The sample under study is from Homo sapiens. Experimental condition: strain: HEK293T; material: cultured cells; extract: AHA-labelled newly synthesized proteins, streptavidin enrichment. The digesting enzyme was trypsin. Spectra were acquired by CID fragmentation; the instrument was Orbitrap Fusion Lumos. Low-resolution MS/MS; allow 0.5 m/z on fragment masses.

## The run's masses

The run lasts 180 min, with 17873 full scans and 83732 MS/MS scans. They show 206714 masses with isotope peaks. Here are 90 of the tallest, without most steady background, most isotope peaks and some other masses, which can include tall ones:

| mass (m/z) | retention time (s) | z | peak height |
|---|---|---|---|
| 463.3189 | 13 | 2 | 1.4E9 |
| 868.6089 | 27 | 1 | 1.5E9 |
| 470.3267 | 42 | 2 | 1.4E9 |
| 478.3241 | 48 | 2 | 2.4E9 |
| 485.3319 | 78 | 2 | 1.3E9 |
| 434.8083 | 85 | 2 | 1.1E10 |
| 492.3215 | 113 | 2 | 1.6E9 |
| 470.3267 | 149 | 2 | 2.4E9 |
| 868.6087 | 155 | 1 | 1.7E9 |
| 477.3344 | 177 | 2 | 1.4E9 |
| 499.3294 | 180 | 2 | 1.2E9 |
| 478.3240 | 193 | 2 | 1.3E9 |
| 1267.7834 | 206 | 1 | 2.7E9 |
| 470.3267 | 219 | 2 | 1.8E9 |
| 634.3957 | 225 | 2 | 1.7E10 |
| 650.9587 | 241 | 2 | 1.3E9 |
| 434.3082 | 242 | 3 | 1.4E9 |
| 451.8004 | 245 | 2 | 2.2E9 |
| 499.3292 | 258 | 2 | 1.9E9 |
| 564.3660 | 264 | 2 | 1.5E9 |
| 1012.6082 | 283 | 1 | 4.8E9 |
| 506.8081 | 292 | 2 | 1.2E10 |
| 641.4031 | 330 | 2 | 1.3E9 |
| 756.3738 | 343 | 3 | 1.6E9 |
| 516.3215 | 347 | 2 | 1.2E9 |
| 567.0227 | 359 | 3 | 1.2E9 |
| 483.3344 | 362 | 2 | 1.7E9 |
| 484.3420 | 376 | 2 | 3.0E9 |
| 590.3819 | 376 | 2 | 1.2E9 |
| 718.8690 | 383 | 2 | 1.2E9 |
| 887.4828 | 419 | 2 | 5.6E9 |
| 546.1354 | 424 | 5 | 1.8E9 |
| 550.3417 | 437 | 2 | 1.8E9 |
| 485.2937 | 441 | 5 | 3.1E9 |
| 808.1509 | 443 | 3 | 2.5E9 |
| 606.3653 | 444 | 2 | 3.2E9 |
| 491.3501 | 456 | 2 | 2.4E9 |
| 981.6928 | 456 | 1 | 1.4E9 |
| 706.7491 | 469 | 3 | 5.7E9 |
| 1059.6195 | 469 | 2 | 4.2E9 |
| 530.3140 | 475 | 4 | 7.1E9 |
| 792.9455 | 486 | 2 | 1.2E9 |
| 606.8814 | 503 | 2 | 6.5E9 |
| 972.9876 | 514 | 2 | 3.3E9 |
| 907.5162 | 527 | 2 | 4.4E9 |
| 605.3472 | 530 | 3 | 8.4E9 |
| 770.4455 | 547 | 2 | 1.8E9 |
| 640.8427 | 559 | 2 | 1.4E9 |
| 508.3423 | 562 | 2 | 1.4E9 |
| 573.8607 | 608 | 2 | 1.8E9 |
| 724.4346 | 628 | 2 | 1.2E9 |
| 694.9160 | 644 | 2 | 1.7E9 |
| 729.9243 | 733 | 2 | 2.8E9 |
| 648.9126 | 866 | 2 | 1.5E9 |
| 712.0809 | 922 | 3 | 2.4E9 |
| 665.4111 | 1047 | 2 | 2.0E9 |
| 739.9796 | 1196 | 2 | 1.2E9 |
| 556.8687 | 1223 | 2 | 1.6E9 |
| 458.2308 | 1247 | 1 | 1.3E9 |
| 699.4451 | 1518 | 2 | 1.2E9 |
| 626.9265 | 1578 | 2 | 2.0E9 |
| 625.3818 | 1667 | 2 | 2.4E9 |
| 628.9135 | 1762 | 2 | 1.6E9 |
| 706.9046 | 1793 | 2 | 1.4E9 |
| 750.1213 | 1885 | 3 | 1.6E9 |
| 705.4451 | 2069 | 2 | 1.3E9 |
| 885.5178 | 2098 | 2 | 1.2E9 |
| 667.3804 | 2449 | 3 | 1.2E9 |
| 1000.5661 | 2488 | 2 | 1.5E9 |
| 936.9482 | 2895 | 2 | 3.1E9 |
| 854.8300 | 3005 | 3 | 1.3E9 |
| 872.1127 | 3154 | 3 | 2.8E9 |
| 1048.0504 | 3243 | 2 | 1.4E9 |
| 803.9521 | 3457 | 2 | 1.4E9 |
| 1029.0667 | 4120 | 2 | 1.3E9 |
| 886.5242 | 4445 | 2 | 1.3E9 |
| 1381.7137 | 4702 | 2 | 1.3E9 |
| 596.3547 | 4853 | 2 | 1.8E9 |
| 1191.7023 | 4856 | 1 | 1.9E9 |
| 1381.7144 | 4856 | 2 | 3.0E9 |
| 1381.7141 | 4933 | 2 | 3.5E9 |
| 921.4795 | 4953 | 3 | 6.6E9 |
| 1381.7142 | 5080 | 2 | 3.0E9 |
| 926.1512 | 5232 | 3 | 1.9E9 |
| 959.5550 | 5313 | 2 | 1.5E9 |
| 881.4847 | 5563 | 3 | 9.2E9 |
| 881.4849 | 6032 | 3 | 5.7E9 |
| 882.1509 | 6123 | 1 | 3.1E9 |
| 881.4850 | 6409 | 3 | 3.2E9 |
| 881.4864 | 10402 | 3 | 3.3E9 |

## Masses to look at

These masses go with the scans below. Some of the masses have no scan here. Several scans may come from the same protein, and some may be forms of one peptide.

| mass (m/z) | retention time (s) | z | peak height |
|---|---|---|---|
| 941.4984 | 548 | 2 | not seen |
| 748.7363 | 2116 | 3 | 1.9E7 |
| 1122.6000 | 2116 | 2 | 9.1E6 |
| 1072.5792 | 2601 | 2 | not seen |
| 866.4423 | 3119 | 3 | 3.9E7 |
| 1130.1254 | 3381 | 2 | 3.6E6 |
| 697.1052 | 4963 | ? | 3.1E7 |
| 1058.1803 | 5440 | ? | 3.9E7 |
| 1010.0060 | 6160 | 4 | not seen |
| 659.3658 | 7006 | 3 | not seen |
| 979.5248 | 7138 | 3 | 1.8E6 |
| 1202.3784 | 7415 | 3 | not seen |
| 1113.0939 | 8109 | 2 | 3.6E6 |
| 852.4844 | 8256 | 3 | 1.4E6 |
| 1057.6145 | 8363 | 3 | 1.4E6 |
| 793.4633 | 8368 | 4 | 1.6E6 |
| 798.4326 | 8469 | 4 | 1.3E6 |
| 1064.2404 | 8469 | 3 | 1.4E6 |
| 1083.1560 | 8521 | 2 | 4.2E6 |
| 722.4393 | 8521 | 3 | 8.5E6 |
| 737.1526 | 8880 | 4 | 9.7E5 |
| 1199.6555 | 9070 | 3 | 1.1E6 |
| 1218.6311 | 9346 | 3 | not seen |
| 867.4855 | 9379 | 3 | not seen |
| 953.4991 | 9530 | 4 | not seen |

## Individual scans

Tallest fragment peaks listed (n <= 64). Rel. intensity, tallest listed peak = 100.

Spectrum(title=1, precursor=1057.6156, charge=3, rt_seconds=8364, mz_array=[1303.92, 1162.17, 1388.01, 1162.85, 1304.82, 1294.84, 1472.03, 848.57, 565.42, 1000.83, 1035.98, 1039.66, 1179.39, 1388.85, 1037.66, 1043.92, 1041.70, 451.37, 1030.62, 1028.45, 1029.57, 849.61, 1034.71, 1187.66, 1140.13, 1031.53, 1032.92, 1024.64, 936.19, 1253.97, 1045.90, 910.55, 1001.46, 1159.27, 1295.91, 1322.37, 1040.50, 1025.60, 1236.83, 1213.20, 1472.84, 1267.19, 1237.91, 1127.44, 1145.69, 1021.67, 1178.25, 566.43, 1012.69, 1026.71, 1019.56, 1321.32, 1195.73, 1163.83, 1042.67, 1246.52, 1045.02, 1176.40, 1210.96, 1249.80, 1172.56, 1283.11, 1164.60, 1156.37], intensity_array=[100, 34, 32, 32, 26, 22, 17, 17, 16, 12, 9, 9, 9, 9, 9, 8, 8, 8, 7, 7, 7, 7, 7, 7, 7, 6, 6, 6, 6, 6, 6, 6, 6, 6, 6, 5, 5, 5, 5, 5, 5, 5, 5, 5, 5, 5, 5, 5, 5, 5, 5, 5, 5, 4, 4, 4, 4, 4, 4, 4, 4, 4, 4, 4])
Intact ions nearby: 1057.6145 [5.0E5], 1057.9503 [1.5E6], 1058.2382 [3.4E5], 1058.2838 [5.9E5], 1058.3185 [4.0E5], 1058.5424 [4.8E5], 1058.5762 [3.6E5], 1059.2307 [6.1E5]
Matched peaks:
565.42,y6
566.43,y6 isotope
848.57,y9
849.61,y9 isotope
936.19,b13++
1000.83,b14++
1162.17,b17++
1210.96,b18++
1294.84,b20-H2O++
1303.92,b20++
1388.01,b22++
1472.03,b24++
Interpretation: (tmtpro)-K(tmtpro)PSPAQAAETPALELPLPSVPAPAPL
Confidence in the match: very likely
From: Negative elongation factor B (NELFB, Q8WX92)

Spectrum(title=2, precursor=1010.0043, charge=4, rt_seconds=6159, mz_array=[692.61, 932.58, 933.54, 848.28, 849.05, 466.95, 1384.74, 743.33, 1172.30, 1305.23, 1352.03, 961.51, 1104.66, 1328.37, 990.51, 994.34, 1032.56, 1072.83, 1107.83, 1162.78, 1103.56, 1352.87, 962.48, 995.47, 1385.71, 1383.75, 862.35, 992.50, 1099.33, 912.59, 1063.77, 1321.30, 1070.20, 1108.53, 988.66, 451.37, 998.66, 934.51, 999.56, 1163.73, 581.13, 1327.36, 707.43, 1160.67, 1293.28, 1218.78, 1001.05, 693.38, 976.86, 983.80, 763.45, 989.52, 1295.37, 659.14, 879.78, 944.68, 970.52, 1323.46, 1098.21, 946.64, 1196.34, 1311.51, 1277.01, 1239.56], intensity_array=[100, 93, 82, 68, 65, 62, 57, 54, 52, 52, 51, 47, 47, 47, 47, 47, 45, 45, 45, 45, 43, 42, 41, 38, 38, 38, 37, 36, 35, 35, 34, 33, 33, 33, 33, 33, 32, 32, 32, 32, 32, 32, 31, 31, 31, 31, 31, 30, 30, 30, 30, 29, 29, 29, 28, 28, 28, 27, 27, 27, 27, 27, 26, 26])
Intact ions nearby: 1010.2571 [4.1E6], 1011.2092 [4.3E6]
Matched peaks:
707.43,y6
862.35,b5
932.58,y9
961.51,b6
1032.56,b7
1072.83,b18++
1103.56,b8
1160.67,b9
1172.30,b20++
1277.01,b22++
1323.46,y25++
1383.75,y14
Interpretation: (tmtpro)-GSYSYVAAGSSGN(deam)DYDLMAQPITPGPSIPGAPQPIPR
Confidence in the match: long shot
Close rivals: (tmtpro)-GSYSYVAAGSSGNDYDLMAQ(deam)PITPGPSIPGAPQPIPR (long shot); (tmtpro)-GSYSYVAAGSSGNDYDLMAQPITPGPSIPGAPQPIPR with an M+1 precursor (long shot)
From: Lysine-specific histone demethylase 1A (KDM1A, O60341), if the peptide is right

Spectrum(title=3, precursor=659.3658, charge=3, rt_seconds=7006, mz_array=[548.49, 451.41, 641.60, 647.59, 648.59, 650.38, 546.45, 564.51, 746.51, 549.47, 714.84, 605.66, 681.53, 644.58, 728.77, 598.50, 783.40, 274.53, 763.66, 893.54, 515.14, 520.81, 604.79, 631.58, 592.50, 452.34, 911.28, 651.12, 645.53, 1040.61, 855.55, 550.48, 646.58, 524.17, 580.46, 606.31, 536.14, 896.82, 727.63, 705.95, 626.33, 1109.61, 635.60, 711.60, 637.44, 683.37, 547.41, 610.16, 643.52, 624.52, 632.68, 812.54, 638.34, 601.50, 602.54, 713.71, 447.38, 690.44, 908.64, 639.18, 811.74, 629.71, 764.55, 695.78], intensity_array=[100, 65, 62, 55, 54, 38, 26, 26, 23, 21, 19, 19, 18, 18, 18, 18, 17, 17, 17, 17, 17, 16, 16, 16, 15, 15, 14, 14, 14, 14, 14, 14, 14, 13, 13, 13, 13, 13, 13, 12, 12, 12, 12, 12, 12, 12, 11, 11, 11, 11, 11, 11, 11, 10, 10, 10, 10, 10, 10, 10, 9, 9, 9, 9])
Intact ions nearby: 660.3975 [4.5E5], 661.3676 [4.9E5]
Matched peaks:
447.38,b5++
451.41,y1
452.34,y1 isotope
520.81,b6++
548.49,y2
549.47,y2 isotope
564.51,b7++
647.59,b3
714.84,b9++
746.51,b4
763.66,b10++
893.54,b5
1040.61,b6
Interpretation: (tmtpro)-DLNVFFSWDPK(tmtpro)
Confidence in the match: near certain
From: N-alpha-acetyltransferase 25, NatB auxiliary subunit (NAA25, Q14CX7)

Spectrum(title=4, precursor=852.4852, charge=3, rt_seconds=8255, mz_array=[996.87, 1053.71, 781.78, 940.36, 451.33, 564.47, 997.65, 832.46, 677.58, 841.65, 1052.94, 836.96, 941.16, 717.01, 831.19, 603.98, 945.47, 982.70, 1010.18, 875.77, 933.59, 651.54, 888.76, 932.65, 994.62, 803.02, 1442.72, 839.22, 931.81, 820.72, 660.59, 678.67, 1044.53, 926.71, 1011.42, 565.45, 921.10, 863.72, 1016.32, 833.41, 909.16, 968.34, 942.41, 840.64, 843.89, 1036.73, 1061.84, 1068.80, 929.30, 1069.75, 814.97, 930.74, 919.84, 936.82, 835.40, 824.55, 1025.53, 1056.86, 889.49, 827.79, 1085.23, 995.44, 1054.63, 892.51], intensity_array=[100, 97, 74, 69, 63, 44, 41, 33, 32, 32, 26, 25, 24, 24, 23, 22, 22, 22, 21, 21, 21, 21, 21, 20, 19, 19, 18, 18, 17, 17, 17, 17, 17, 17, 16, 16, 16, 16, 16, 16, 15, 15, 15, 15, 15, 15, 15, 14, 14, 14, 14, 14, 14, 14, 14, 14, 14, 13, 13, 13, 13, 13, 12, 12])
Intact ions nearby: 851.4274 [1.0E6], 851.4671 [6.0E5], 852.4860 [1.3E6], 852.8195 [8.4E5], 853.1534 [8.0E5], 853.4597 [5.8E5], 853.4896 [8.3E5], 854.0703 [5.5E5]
Matched peaks:
451.33,y1
564.47,y2
565.45,y2 isotope
603.98,b8++
651.54,b9-H2O++
660.59,b9++
677.58,y3
678.67,y3 isotope
717.01,b10++
781.78,b11++
863.72,y5
875.77,b13++
940.36,b14++
982.70,b6
994.62,y6
995.44,y6 isotope
996.87,b15++
Interpretation: (tmtpro)-VQSSYLHSLLEMGELLK(tmtpro)
Confidence in the match: near certain
From: N-alpha-acetyltransferase 25, NatB auxiliary subunit (NAA25, Q14CX7)

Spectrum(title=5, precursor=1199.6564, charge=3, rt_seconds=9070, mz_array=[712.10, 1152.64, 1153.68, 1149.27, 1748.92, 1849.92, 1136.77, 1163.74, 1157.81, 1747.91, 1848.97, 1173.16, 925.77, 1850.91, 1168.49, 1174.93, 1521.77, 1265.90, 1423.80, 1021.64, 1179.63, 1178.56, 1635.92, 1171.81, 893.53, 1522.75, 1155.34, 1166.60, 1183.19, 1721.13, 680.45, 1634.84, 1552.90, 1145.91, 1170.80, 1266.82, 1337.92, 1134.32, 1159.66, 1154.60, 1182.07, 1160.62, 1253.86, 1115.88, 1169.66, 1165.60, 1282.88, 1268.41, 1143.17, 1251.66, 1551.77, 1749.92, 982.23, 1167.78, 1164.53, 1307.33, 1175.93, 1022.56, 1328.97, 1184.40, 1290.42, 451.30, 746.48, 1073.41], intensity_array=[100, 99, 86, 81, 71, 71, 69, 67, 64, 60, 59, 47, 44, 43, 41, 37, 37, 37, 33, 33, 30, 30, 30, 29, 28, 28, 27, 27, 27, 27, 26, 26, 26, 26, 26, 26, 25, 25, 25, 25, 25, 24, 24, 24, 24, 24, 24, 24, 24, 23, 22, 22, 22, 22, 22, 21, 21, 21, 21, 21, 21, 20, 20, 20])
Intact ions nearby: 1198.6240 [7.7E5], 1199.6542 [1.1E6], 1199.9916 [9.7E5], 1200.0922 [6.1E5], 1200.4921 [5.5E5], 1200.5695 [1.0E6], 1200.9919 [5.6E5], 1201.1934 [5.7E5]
Matched peaks:
680.45,y6
746.48,b4
893.53,b5
1021.64,b6
1022.56,b6 isotope
1152.64,y10
1153.68,y10 isotope
1166.60,b19++
1173.16,y22++
1251.66,b8
1265.90,y11
1266.82,y11 isotope
1423.80,y13
1521.77,b11
1522.75,b11 isotope
1551.77,y14
1552.90,y14 isotope
1634.84,b12
1635.92,b12 isotope
1747.91,b13
1748.92,b13 isotope
1848.97,y17
1849.92,y17 isotope
Interpretation: (tmtpro)-AIEQFQTENGVLLPSLQSALPFLDLHGTPR with an M+1 precursor
Confidence in the match: likely
Close rivals: (tmtpro)-AIEQFQTENGVLLPSLQ(deam)SALPFLDLHGTPR (long shot); (tmtpro)-AIEQFQTEN(deam)GVLLPSLQSALPFLDLHGTPR (long shot)
Either deamidation, or the instrument picked a heavier isotope.
From: Negative elongation factor B (NELFB, Q8WX92)

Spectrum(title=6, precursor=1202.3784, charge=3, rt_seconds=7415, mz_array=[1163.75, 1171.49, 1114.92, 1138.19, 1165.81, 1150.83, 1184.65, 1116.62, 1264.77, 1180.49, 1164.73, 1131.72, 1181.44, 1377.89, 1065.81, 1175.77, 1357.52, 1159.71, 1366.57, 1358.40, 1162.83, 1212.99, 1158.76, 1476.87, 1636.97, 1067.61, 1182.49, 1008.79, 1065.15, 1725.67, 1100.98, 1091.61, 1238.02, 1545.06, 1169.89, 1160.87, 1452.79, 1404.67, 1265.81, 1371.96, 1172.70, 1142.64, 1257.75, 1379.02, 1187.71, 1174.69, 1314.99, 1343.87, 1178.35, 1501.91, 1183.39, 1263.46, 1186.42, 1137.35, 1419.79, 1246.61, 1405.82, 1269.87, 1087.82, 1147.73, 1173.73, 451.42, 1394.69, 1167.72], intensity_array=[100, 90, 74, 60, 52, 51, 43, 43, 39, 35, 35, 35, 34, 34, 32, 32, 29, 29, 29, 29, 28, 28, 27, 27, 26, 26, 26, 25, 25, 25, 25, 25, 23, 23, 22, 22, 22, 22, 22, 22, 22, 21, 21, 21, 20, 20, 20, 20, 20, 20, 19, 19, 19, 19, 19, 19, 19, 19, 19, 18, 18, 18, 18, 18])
Matched peaks:
451.42,y1
1008.79,b16++
1065.15,b17++
1091.61,y17++
1114.92,b18++
1131.72,b8
1163.75,y8
1164.73,y8 isotope
1171.49,b19++
1212.99,b20-H2O++
1238.02,y20++
1264.77,y9
1265.81,y9 isotope
1377.89,y10
1379.02,y10 isotope
1419.79,b24++
1476.87,y11
1545.06,y26++
1636.97,b13
Interpretation: (tmtpro)-VLTQGINTPPVLVHNQLVLTPSIVTTNK(tmtpro)
Confidence in the match: very likely
From: Msx2-interacting protein (SPEN, Q96T58)

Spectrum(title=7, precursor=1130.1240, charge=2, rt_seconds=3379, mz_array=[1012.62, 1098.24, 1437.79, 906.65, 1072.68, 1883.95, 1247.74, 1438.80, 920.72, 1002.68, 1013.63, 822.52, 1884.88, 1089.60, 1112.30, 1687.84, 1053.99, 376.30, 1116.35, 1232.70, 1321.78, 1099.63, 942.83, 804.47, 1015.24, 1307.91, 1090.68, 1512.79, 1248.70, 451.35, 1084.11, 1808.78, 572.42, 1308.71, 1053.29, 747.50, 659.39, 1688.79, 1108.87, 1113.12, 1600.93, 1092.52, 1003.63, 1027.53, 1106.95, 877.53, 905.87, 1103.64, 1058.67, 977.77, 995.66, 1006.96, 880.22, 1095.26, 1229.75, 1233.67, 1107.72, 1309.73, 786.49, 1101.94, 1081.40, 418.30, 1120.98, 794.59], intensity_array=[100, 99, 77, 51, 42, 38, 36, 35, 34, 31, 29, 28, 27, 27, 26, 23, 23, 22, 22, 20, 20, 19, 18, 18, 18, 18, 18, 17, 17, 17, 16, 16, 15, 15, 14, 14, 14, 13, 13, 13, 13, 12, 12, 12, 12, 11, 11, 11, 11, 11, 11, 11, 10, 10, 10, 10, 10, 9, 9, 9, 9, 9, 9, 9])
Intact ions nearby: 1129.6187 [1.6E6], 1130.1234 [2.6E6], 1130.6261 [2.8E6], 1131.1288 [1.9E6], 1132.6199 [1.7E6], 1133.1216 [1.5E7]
Matched peaks:
376.30,b1
451.35,y1
572.42,b3
659.39,b4
786.49,y4
794.59,a5
804.47,b5-H2O
822.52,b5
942.83,y14++
995.66,y6-NH3
1012.62,y6
1013.63,y6 isotope
1120.98,parent-H2O++
1229.75,b9-H2O
1247.74,b9
1248.70,b9 isotope
1437.79,y10
1438.80,y10 isotope
1600.93,y11
1687.84,y12
1688.79,y12 isotope
1883.95,y14
1884.88,y14 isotope
Interpretation: (tmtpro)-APVSYPNTLPESFTK(tmtpro)
Confidence in the match: near certain
From: Negative elongation factor B (NELFB, Q8WX92)

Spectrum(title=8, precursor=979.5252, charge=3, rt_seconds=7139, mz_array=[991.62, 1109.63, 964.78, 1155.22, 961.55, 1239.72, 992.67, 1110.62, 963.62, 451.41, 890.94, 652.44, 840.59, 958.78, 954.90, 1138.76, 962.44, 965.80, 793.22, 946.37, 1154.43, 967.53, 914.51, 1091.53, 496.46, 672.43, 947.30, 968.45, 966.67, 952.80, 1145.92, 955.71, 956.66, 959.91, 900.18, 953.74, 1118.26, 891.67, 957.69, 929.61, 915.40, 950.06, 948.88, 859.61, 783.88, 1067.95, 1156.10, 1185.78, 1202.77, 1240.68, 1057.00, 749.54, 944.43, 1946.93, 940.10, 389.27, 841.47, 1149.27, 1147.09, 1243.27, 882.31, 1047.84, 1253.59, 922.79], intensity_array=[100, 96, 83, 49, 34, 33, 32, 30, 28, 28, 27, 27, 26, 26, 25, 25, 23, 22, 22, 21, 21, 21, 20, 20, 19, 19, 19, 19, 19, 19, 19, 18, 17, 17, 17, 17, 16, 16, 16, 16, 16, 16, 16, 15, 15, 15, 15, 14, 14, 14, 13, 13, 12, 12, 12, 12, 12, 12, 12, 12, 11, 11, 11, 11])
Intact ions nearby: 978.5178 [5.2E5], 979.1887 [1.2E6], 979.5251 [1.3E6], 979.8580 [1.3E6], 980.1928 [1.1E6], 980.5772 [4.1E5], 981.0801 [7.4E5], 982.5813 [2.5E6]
Matched peaks:
451.41,y1
496.46,y6++
652.44,y3
749.54,b10++
793.22,b11++
840.59,b12-H2O++
900.18,b13++
914.51,y13++
964.78,b14-H2O++
991.62,y6
992.67,y6 isotope
1091.53,b7-H2O
1109.63,b7
1110.62,b7 isotope
1138.76,y7
1239.72,y8
1240.68,y8 isotope
Interpretation: (tmtpro)-IVDDQSFPYQSITFPELSNK(tmtpro)
Confidence in the match: very likely
From: Beta-hexosaminidase subunit beta (HEXB, P07686)

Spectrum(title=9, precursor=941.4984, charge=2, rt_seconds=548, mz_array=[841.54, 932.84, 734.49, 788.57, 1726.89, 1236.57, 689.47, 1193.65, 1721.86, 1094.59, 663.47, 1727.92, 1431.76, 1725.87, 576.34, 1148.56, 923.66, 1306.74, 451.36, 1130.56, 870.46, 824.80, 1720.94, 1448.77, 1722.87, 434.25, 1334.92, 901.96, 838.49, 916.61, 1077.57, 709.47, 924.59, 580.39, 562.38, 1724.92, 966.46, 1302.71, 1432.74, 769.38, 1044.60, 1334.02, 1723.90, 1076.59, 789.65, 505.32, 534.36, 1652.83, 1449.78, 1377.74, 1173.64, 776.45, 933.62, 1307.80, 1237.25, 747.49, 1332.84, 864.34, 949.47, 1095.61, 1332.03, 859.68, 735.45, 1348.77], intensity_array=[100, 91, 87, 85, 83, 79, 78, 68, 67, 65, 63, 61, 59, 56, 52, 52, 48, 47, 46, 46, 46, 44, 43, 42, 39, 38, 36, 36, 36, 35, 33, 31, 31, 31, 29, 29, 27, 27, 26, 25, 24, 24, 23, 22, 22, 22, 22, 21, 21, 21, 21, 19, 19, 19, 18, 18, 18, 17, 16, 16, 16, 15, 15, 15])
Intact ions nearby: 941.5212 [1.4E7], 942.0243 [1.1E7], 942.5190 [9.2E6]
Matched peaks:
451.36,y1
534.36,b2
562.38,y2-H2O
580.39,y2
734.49,y4
735.45,y4 isotope
747.49,b4
932.84,parent-H2O++
949.47,y6
1130.56,b7-H2O
1148.56,b7
1302.71,b9
1348.77,y9
1431.76,b10
1432.74,b10 isotope
Interpretation: (tmtpro)-NDVNWSQPGEK(tmtpro)
Confidence in the match: near certain
From: Phosphatidylinositol-binding clathrin assembly protein (PICALM, Q13492)

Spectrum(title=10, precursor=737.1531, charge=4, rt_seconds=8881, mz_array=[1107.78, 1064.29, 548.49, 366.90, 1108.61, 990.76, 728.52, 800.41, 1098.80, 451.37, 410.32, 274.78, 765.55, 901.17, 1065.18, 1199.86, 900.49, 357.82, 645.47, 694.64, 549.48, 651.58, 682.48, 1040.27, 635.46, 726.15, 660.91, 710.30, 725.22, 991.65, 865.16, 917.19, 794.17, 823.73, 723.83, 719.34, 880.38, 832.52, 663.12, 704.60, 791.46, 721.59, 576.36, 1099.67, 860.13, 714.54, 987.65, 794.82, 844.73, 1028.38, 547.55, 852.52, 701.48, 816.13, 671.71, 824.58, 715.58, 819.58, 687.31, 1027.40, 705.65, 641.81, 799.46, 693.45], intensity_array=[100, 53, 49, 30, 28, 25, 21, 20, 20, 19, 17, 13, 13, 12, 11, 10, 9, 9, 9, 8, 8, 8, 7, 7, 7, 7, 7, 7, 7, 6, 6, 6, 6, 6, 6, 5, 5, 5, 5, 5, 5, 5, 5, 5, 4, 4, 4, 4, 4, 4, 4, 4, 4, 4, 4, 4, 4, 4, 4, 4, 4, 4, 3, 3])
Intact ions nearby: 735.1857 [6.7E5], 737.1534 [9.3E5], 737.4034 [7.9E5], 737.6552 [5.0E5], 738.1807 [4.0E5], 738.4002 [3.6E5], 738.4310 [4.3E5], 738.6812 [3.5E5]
Matched peaks:
274.78,y2++
366.90,y4++
410.32,y5++
451.37,y1
548.49,y2
549.48,y2 isotope
635.46,y3
714.54,y4-H2O
791.46,b12++
819.58,y5
852.52,b5
860.13,b13++
917.19,b14++
990.76,b15++
1064.29,b16++
1098.80,b17-H2O++
1107.78,b17++
1199.86,b19++
Interpretation: (tmtpro)-ESALFSTELSVLHNFFSPSPK(tmtpro)
Confidence in the match: near certain
From: Negative elongation factor B (NELFB, Q8WX92)

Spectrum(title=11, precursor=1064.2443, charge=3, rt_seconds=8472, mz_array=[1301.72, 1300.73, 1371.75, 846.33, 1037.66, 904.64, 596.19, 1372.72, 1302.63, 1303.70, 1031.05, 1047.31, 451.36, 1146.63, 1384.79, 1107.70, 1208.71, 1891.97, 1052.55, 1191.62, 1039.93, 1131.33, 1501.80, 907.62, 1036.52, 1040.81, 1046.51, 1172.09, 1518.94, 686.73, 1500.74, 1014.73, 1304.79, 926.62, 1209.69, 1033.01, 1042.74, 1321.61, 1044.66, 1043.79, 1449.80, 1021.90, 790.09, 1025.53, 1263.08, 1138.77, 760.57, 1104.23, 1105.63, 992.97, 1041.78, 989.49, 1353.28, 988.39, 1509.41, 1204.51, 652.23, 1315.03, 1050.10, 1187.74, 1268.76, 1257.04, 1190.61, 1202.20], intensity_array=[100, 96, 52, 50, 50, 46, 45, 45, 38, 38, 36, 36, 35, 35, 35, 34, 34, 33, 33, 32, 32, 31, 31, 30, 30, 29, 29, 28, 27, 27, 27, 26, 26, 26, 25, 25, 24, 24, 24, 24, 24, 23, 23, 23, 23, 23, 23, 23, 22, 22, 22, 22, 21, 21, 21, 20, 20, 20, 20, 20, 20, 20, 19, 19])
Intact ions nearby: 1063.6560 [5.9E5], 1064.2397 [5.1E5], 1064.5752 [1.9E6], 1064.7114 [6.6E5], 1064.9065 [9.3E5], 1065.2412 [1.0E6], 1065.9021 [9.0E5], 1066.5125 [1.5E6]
Matched peaks:
686.73,y12++
760.57,b4
846.33,b12++
907.62,b5
926.62,y8
1036.52,b6
1042.74,y18++
1107.70,b7
1208.71,b8
1209.69,b8 isotope
1300.73,y11
1371.75,y12
1372.72,y12 isotope
1449.80,b10
1500.74,y13
1501.80,y13 isotope
Interpretation: (tmtpro)-IQLTFEATLQQLEAPYNSDTVLVHR
Confidence in the match: very likely
From: Lysine-specific histone demethylase 1A (KDM1A, O60341)

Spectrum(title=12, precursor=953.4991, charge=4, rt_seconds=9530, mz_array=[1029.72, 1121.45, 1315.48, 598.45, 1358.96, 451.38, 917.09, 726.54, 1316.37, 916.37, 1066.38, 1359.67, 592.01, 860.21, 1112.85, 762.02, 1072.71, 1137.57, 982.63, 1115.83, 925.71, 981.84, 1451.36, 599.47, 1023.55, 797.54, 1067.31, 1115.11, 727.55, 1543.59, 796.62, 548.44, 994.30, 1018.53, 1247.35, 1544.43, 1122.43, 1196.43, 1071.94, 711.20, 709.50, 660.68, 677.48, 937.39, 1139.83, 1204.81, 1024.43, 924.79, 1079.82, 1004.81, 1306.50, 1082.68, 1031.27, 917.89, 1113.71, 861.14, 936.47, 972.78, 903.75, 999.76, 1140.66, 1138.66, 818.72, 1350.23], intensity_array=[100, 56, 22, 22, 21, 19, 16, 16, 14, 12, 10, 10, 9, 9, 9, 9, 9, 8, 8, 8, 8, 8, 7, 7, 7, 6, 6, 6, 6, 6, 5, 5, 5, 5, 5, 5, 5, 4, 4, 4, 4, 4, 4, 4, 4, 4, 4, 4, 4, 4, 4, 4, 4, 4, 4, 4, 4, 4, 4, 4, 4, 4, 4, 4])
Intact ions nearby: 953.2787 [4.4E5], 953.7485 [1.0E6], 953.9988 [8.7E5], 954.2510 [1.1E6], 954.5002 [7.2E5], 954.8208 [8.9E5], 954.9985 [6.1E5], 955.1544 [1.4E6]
Matched peaks:
451.38,y1
548.44,y7++
592.01,y8++
598.45,y2
599.47,y2 isotope
709.50,y3-NH3
726.54,y3
727.55,y3 isotope
762.02,b11++
797.54,y4
937.39,b6
1137.57,b8
1138.66,b8 isotope
1315.48,b21++
1358.96,b22++
Interpretation: (tmtpro)-ETGDETTVWQALTLLEEGLTHSPSNAQFK(tmtpro)
Confidence in the match: near certain
From: N-alpha-acetyltransferase 25, NatB auxiliary subunit (NAA25, Q14CX7)

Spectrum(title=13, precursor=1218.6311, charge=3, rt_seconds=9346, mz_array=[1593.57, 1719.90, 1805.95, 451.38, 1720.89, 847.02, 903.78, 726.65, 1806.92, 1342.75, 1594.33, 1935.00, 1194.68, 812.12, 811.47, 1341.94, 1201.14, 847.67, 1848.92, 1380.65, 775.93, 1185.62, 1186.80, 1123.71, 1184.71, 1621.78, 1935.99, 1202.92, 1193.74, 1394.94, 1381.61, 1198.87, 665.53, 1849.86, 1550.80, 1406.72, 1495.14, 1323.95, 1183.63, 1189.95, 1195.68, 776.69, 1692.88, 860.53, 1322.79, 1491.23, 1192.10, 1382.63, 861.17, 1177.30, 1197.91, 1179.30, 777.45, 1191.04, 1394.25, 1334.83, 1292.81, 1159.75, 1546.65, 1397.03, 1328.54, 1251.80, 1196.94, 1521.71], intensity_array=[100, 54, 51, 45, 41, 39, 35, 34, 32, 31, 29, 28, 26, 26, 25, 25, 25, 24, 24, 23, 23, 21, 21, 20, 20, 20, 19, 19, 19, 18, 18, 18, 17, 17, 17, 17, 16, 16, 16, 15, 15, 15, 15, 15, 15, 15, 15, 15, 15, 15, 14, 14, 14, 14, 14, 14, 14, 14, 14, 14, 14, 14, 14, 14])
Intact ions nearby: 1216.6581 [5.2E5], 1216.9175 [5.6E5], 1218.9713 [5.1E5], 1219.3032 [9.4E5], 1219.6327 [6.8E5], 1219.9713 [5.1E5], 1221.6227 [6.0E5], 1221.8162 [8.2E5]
Matched peaks:
451.38,y3
665.53,y5
726.65,b10++
775.93,b11++
812.12,y14++
847.02,b13++
860.53,y15++
903.78,b14++
1123.71,b7
1159.75,y10-H2O
1194.68,b8
1195.68,b8 isotope
1322.79,b9 or y24++
1394.25,b23-H2O++
1406.72,y12
1495.14,b25++
1521.71,y13
1550.80,b11
1593.57,b27-H2O++
1621.78,b12
1692.88,b13
1719.90,y15
1720.89,y15 isotope
1805.95,b14
1806.92,b14 isotope
1848.92,y16
1849.86,y16 isotope
1935.00,b15
1935.99,b15 isotope
Interpretation: (tmtpro)-QEEAFTLAQEVAALEPTDDNSLQALTILYR
Confidence in the match: near certain
From: N-alpha-acetyltransferase 25, NatB auxiliary subunit (NAA25, Q14CX7)

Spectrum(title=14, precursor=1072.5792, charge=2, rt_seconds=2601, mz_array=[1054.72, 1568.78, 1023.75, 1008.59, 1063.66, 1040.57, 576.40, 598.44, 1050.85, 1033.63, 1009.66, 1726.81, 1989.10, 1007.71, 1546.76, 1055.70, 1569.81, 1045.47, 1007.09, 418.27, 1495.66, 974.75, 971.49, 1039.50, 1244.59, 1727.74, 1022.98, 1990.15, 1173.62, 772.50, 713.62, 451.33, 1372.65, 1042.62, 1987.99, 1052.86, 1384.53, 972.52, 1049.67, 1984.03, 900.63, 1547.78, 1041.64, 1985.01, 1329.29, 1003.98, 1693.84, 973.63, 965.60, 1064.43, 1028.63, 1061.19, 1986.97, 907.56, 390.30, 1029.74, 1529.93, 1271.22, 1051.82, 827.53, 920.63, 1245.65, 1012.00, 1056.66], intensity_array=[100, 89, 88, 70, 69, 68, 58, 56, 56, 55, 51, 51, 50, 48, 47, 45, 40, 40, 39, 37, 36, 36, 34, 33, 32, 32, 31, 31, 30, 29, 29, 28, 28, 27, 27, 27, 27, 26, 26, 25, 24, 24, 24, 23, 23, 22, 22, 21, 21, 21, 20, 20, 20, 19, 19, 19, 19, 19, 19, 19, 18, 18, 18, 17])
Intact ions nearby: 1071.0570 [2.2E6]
Matched peaks:
390.30,a1
418.27,b1
451.33,y1
576.40,b3
598.44,y2
772.50,b5
827.53,y4
900.63,b6
971.49,b7
972.52,b7 isotope
1063.66,parent-H2O++
1173.62,y7
1244.59,y8
1245.65,y8 isotope
1372.65,y9
1546.76,b12
1547.78,b12 isotope
1568.78,y11
1569.81,y11 isotope
1693.84,b13
1726.81,y13
1727.74,y13 isotope
Interpretation: (tmtpro)-IGTPVQATNMNDFK(tmtpro)
Confidence in the match: near certain
From: Thioredoxin-like protein 1 (TXNL1, O43396)

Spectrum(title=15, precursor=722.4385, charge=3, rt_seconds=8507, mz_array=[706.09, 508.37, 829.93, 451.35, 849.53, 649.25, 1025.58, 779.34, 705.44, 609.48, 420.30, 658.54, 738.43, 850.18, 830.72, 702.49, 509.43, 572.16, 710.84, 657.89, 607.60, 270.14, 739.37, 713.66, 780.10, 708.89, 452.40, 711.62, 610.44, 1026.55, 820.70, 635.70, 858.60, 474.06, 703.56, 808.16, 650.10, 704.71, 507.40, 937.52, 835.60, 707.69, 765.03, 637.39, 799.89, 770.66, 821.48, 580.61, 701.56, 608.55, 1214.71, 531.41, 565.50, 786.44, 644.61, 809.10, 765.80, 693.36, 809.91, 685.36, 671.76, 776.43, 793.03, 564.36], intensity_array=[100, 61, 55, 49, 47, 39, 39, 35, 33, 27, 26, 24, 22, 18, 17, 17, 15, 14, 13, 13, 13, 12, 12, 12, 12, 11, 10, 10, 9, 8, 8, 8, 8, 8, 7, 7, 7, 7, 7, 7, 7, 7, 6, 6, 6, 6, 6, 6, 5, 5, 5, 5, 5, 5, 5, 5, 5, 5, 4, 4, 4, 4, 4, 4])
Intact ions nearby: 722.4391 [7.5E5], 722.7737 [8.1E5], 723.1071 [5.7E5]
Matched peaks:
451.35,y1
452.40,y1 isotope
508.37,y2
509.43,y2 isotope
531.41,b2
572.16,b7++
607.60,b8++
609.48,y3
610.44,y3 isotope
644.61,b3
649.25,b9-H2O++
657.89,b9++
705.44,b10-H2O++
738.43,y4
739.37,y4 isotope
779.34,b11++
820.70,b12-H2O++
829.93,b12++
Interpretation: (tmtpro)-LLLQQLEATLETGK(tmtpro)
Confidence in the match: very likely
From: N-alpha-acetyltransferase 25, NatB auxiliary subunit (NAA25, Q14CX7)

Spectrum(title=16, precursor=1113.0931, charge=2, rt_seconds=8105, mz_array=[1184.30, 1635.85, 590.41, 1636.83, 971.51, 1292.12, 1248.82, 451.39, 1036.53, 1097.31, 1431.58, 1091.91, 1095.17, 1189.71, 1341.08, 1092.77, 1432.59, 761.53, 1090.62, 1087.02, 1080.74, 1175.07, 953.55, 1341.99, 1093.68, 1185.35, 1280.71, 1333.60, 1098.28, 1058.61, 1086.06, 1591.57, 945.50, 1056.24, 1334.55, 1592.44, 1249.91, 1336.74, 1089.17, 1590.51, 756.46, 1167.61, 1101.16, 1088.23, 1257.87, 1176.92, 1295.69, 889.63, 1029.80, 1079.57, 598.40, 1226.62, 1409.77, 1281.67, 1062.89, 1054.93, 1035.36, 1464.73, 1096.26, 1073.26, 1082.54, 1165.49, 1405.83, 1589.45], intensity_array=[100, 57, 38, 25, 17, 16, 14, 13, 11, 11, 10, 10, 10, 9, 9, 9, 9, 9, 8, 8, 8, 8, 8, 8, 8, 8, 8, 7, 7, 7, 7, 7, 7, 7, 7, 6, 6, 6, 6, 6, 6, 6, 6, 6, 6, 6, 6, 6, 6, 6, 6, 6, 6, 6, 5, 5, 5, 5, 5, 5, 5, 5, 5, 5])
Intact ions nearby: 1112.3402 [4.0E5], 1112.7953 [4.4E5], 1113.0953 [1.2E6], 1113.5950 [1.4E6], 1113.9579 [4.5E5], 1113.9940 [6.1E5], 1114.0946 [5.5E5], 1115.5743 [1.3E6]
Matched peaks:
451.39,y1
590.41,b3
598.40,y2
761.53,y3
889.63,y4
945.50,b6
1036.53,y5
1058.61,b7
1167.61,y6
1189.71,b8
1280.71,y7
1281.67,y7 isotope
1336.74,b9
1409.77,y8
1464.73,b10
1635.85,y10
1636.83,y10 isotope
Interpretation: (tmtpro)-LGDPEELMFQYFK(tmtpro)
Confidence in the match: near certain
From: N-alpha-acetyltransferase 25, NatB auxiliary subunit (NAA25, Q14CX7)

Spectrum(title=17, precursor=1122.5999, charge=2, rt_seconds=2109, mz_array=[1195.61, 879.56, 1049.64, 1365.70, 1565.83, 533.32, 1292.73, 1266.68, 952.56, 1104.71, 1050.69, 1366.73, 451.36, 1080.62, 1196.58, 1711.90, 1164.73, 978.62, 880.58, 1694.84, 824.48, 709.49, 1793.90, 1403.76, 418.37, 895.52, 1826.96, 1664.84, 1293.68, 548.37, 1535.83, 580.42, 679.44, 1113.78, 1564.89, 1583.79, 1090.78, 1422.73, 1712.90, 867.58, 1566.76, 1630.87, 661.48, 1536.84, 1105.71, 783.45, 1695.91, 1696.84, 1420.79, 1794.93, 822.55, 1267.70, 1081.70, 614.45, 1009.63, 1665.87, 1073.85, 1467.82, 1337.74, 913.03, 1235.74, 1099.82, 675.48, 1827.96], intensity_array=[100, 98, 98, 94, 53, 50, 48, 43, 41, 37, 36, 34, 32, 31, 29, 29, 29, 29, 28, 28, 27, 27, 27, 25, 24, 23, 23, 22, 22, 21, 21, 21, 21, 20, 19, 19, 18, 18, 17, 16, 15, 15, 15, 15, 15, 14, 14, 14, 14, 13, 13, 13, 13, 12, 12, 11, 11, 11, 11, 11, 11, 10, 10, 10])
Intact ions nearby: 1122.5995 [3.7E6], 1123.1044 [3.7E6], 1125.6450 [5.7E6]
Matched peaks:
418.37,b1
451.36,y1
533.32,b2
580.42,y2
661.48,b3
709.49,y3
783.45,y12-H2O++
822.55,y4
824.48,b4
879.56,y5
880.58,y5 isotope
952.56,b5
978.62,y6
1009.63,b6
1049.64,y7
1050.69,y7 isotope
1080.62,b7
1081.70,b7 isotope
1113.78,parent-H2O++
1164.73,y8
1195.61,b8
1196.58,b8 isotope
1235.74,y9
1266.68,b9
1267.70,b9 isotope
1292.73,y10
1293.68,y10 isotope
1337.74,a10
1365.70,b10
1366.73,b10 isotope
1403.76,y11-NH3
1420.79,y11
1422.73,b11
1535.83,b12
1536.84,b12 isotope
1583.79,y12
1664.84,b13
1665.87,b13 isotope
1711.90,y13
1712.90,y13 isotope
1793.90,b14
1794.93,b14 isotope
1826.96,y14
1827.96,y14 isotope
Interpretation: (tmtpro)-IDQYQGADAVGLEEK(tmtpro)
Confidence in the match: near certain
From: Thioredoxin-like protein 1 (TXNL1, O43396)

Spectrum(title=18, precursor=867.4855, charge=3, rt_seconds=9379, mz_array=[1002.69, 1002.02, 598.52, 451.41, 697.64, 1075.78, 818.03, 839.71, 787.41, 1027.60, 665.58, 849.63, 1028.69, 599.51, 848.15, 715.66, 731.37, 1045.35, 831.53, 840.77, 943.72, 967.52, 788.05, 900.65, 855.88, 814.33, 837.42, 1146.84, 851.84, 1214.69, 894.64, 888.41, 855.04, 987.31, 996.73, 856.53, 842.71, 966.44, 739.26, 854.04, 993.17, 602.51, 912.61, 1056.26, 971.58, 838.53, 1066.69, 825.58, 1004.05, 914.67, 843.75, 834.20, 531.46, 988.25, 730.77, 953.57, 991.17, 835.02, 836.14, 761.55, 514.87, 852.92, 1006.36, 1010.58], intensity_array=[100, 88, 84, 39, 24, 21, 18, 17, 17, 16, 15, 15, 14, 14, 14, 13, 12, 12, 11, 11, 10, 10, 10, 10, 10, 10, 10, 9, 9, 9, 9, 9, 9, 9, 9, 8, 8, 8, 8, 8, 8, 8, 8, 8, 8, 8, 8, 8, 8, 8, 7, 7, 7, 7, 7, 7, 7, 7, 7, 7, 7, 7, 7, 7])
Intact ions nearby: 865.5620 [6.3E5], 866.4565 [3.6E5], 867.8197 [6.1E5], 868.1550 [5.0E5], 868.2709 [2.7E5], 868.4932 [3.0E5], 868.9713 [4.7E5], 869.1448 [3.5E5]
Matched peaks:
451.41,y1
531.46,b2
598.52,y2
599.51,y2 isotope
602.51,b3
665.58,b10++
697.64,y3 or b4-H2O
715.66,b4
825.58,y4
894.64,y5-H2O
900.65,b6
912.61,y5
943.72,y14++ or b15-H2O++
991.17,y15-H2O++
993.17,b16-H2O++
1002.02,b16++
1027.60,y6
1066.69,b17-H2O++
1075.78,b17++
Interpretation: (tmtpro)-LLALGQGAWDMIDSQVFK(tmtpro)
Confidence in the match: near certain
From: Negative elongation factor B (NELFB, Q8WX92)

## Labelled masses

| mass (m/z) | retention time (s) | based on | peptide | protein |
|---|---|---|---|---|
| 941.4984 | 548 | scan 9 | (tmtpro)-NDVNWSQPGEK(tmtpro) | PICALM |
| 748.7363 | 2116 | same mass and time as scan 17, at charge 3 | (tmtpro)-IDQYQGADAVGLEEK(tmtpro) | TXNL1 |
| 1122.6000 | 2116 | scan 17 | (tmtpro)-IDQYQGADAVGLEEK(tmtpro) | TXNL1 |
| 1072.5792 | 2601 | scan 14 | (tmtpro)-IGTPVQATNMNDFK(tmtpro) | TXNL1 |
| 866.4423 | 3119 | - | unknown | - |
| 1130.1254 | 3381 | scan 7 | (tmtpro)-APVSYPNTLPESFTK(tmtpro) | NELFB |
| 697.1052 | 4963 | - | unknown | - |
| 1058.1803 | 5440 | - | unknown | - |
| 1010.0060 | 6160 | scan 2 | (tmtpro)-GSYSYVAAGSSGN(deam)DYDLMAQPITPGPSIPGAPQPIPR (only a guess) | KDM1A, if the peptide is right |
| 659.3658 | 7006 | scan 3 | (tmtpro)-DLNVFFSWDPK(tmtpro) | NAA25 |
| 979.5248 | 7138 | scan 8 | (tmtpro)-IVDDQSFPYQSITFPELSNK(tmtpro) | HEXB |
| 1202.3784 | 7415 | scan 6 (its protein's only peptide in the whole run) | (tmtpro)-VLTQGINTPPVLVHNQLVLTPSIVTTNK(tmtpro) | SPEN (rests on one peptide) |
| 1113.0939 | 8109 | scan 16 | (tmtpro)-LGDPEELMFQYFK(tmtpro) | NAA25 |
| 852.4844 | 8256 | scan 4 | (tmtpro)-VQSSYLHSLLEMGELLK(tmtpro) | NAA25 |
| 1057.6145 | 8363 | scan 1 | (tmtpro)-K(tmtpro)PSPAQAAETPALELPLPSVPAPAPL | NELFB |
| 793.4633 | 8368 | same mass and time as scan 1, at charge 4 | (tmtpro)-K(tmtpro)PSPAQAAETPALELPLPSVPAPAPL | NELFB |
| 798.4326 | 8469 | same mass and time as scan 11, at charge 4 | (tmtpro)-IQLTFEATLQQLEAPYNSDTVLVHR | KDM1A |
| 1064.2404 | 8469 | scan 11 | (tmtpro)-IQLTFEATLQQLEAPYNSDTVLVHR | KDM1A |
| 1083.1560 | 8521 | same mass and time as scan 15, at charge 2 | (tmtpro)-LLLQQLEATLETGK(tmtpro) | NAA25 |
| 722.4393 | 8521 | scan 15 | (tmtpro)-LLLQQLEATLETGK(tmtpro) | NAA25 |
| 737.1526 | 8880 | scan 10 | (tmtpro)-ESALFSTELSVLHNFFSPSPK(tmtpro) | NELFB |
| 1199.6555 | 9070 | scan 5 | (tmtpro)-AIEQFQTENGVLLPSLQSALPFLDLHGTPR with an M+1 precursor (uncertain) | NELFB |
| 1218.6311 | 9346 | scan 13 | (tmtpro)-QEEAFTLAQEVAALEPTDDNSLQALTILYR | NAA25 |
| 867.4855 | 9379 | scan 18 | (tmtpro)-LLALGQGAWDMIDSQVFK(tmtpro) | NELFB |
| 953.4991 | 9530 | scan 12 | (tmtpro)-ETGDETTVWQALTLLEEGLTHSPSNAQFK(tmtpro) | NAA25 |

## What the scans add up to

- Scans 1, 5, 7, 10 and 18: 5 peptides of Negative elongation factor B (NELFB, Q8WX92). These scans cover residues 29-58, 173-193, 344-361, 399-413 and 555-580 of its 580 residues.
- Scans 3, 4, 12, 13, 15 and 16: 6 peptides of N-alpha-acetyltransferase 25, NatB auxiliary subunit (NAA25, Q14CX7). These scans cover residues 61-90, 345-357, 481-509, 657-667, 729-742 and 945-961 of its 972 residues.
- Scans 14 and 17: 2 peptides of Thioredoxin-like protein 1 (TXNL1, O43396). These scans cover residues 88-102 and 266-279 of its 289 residues.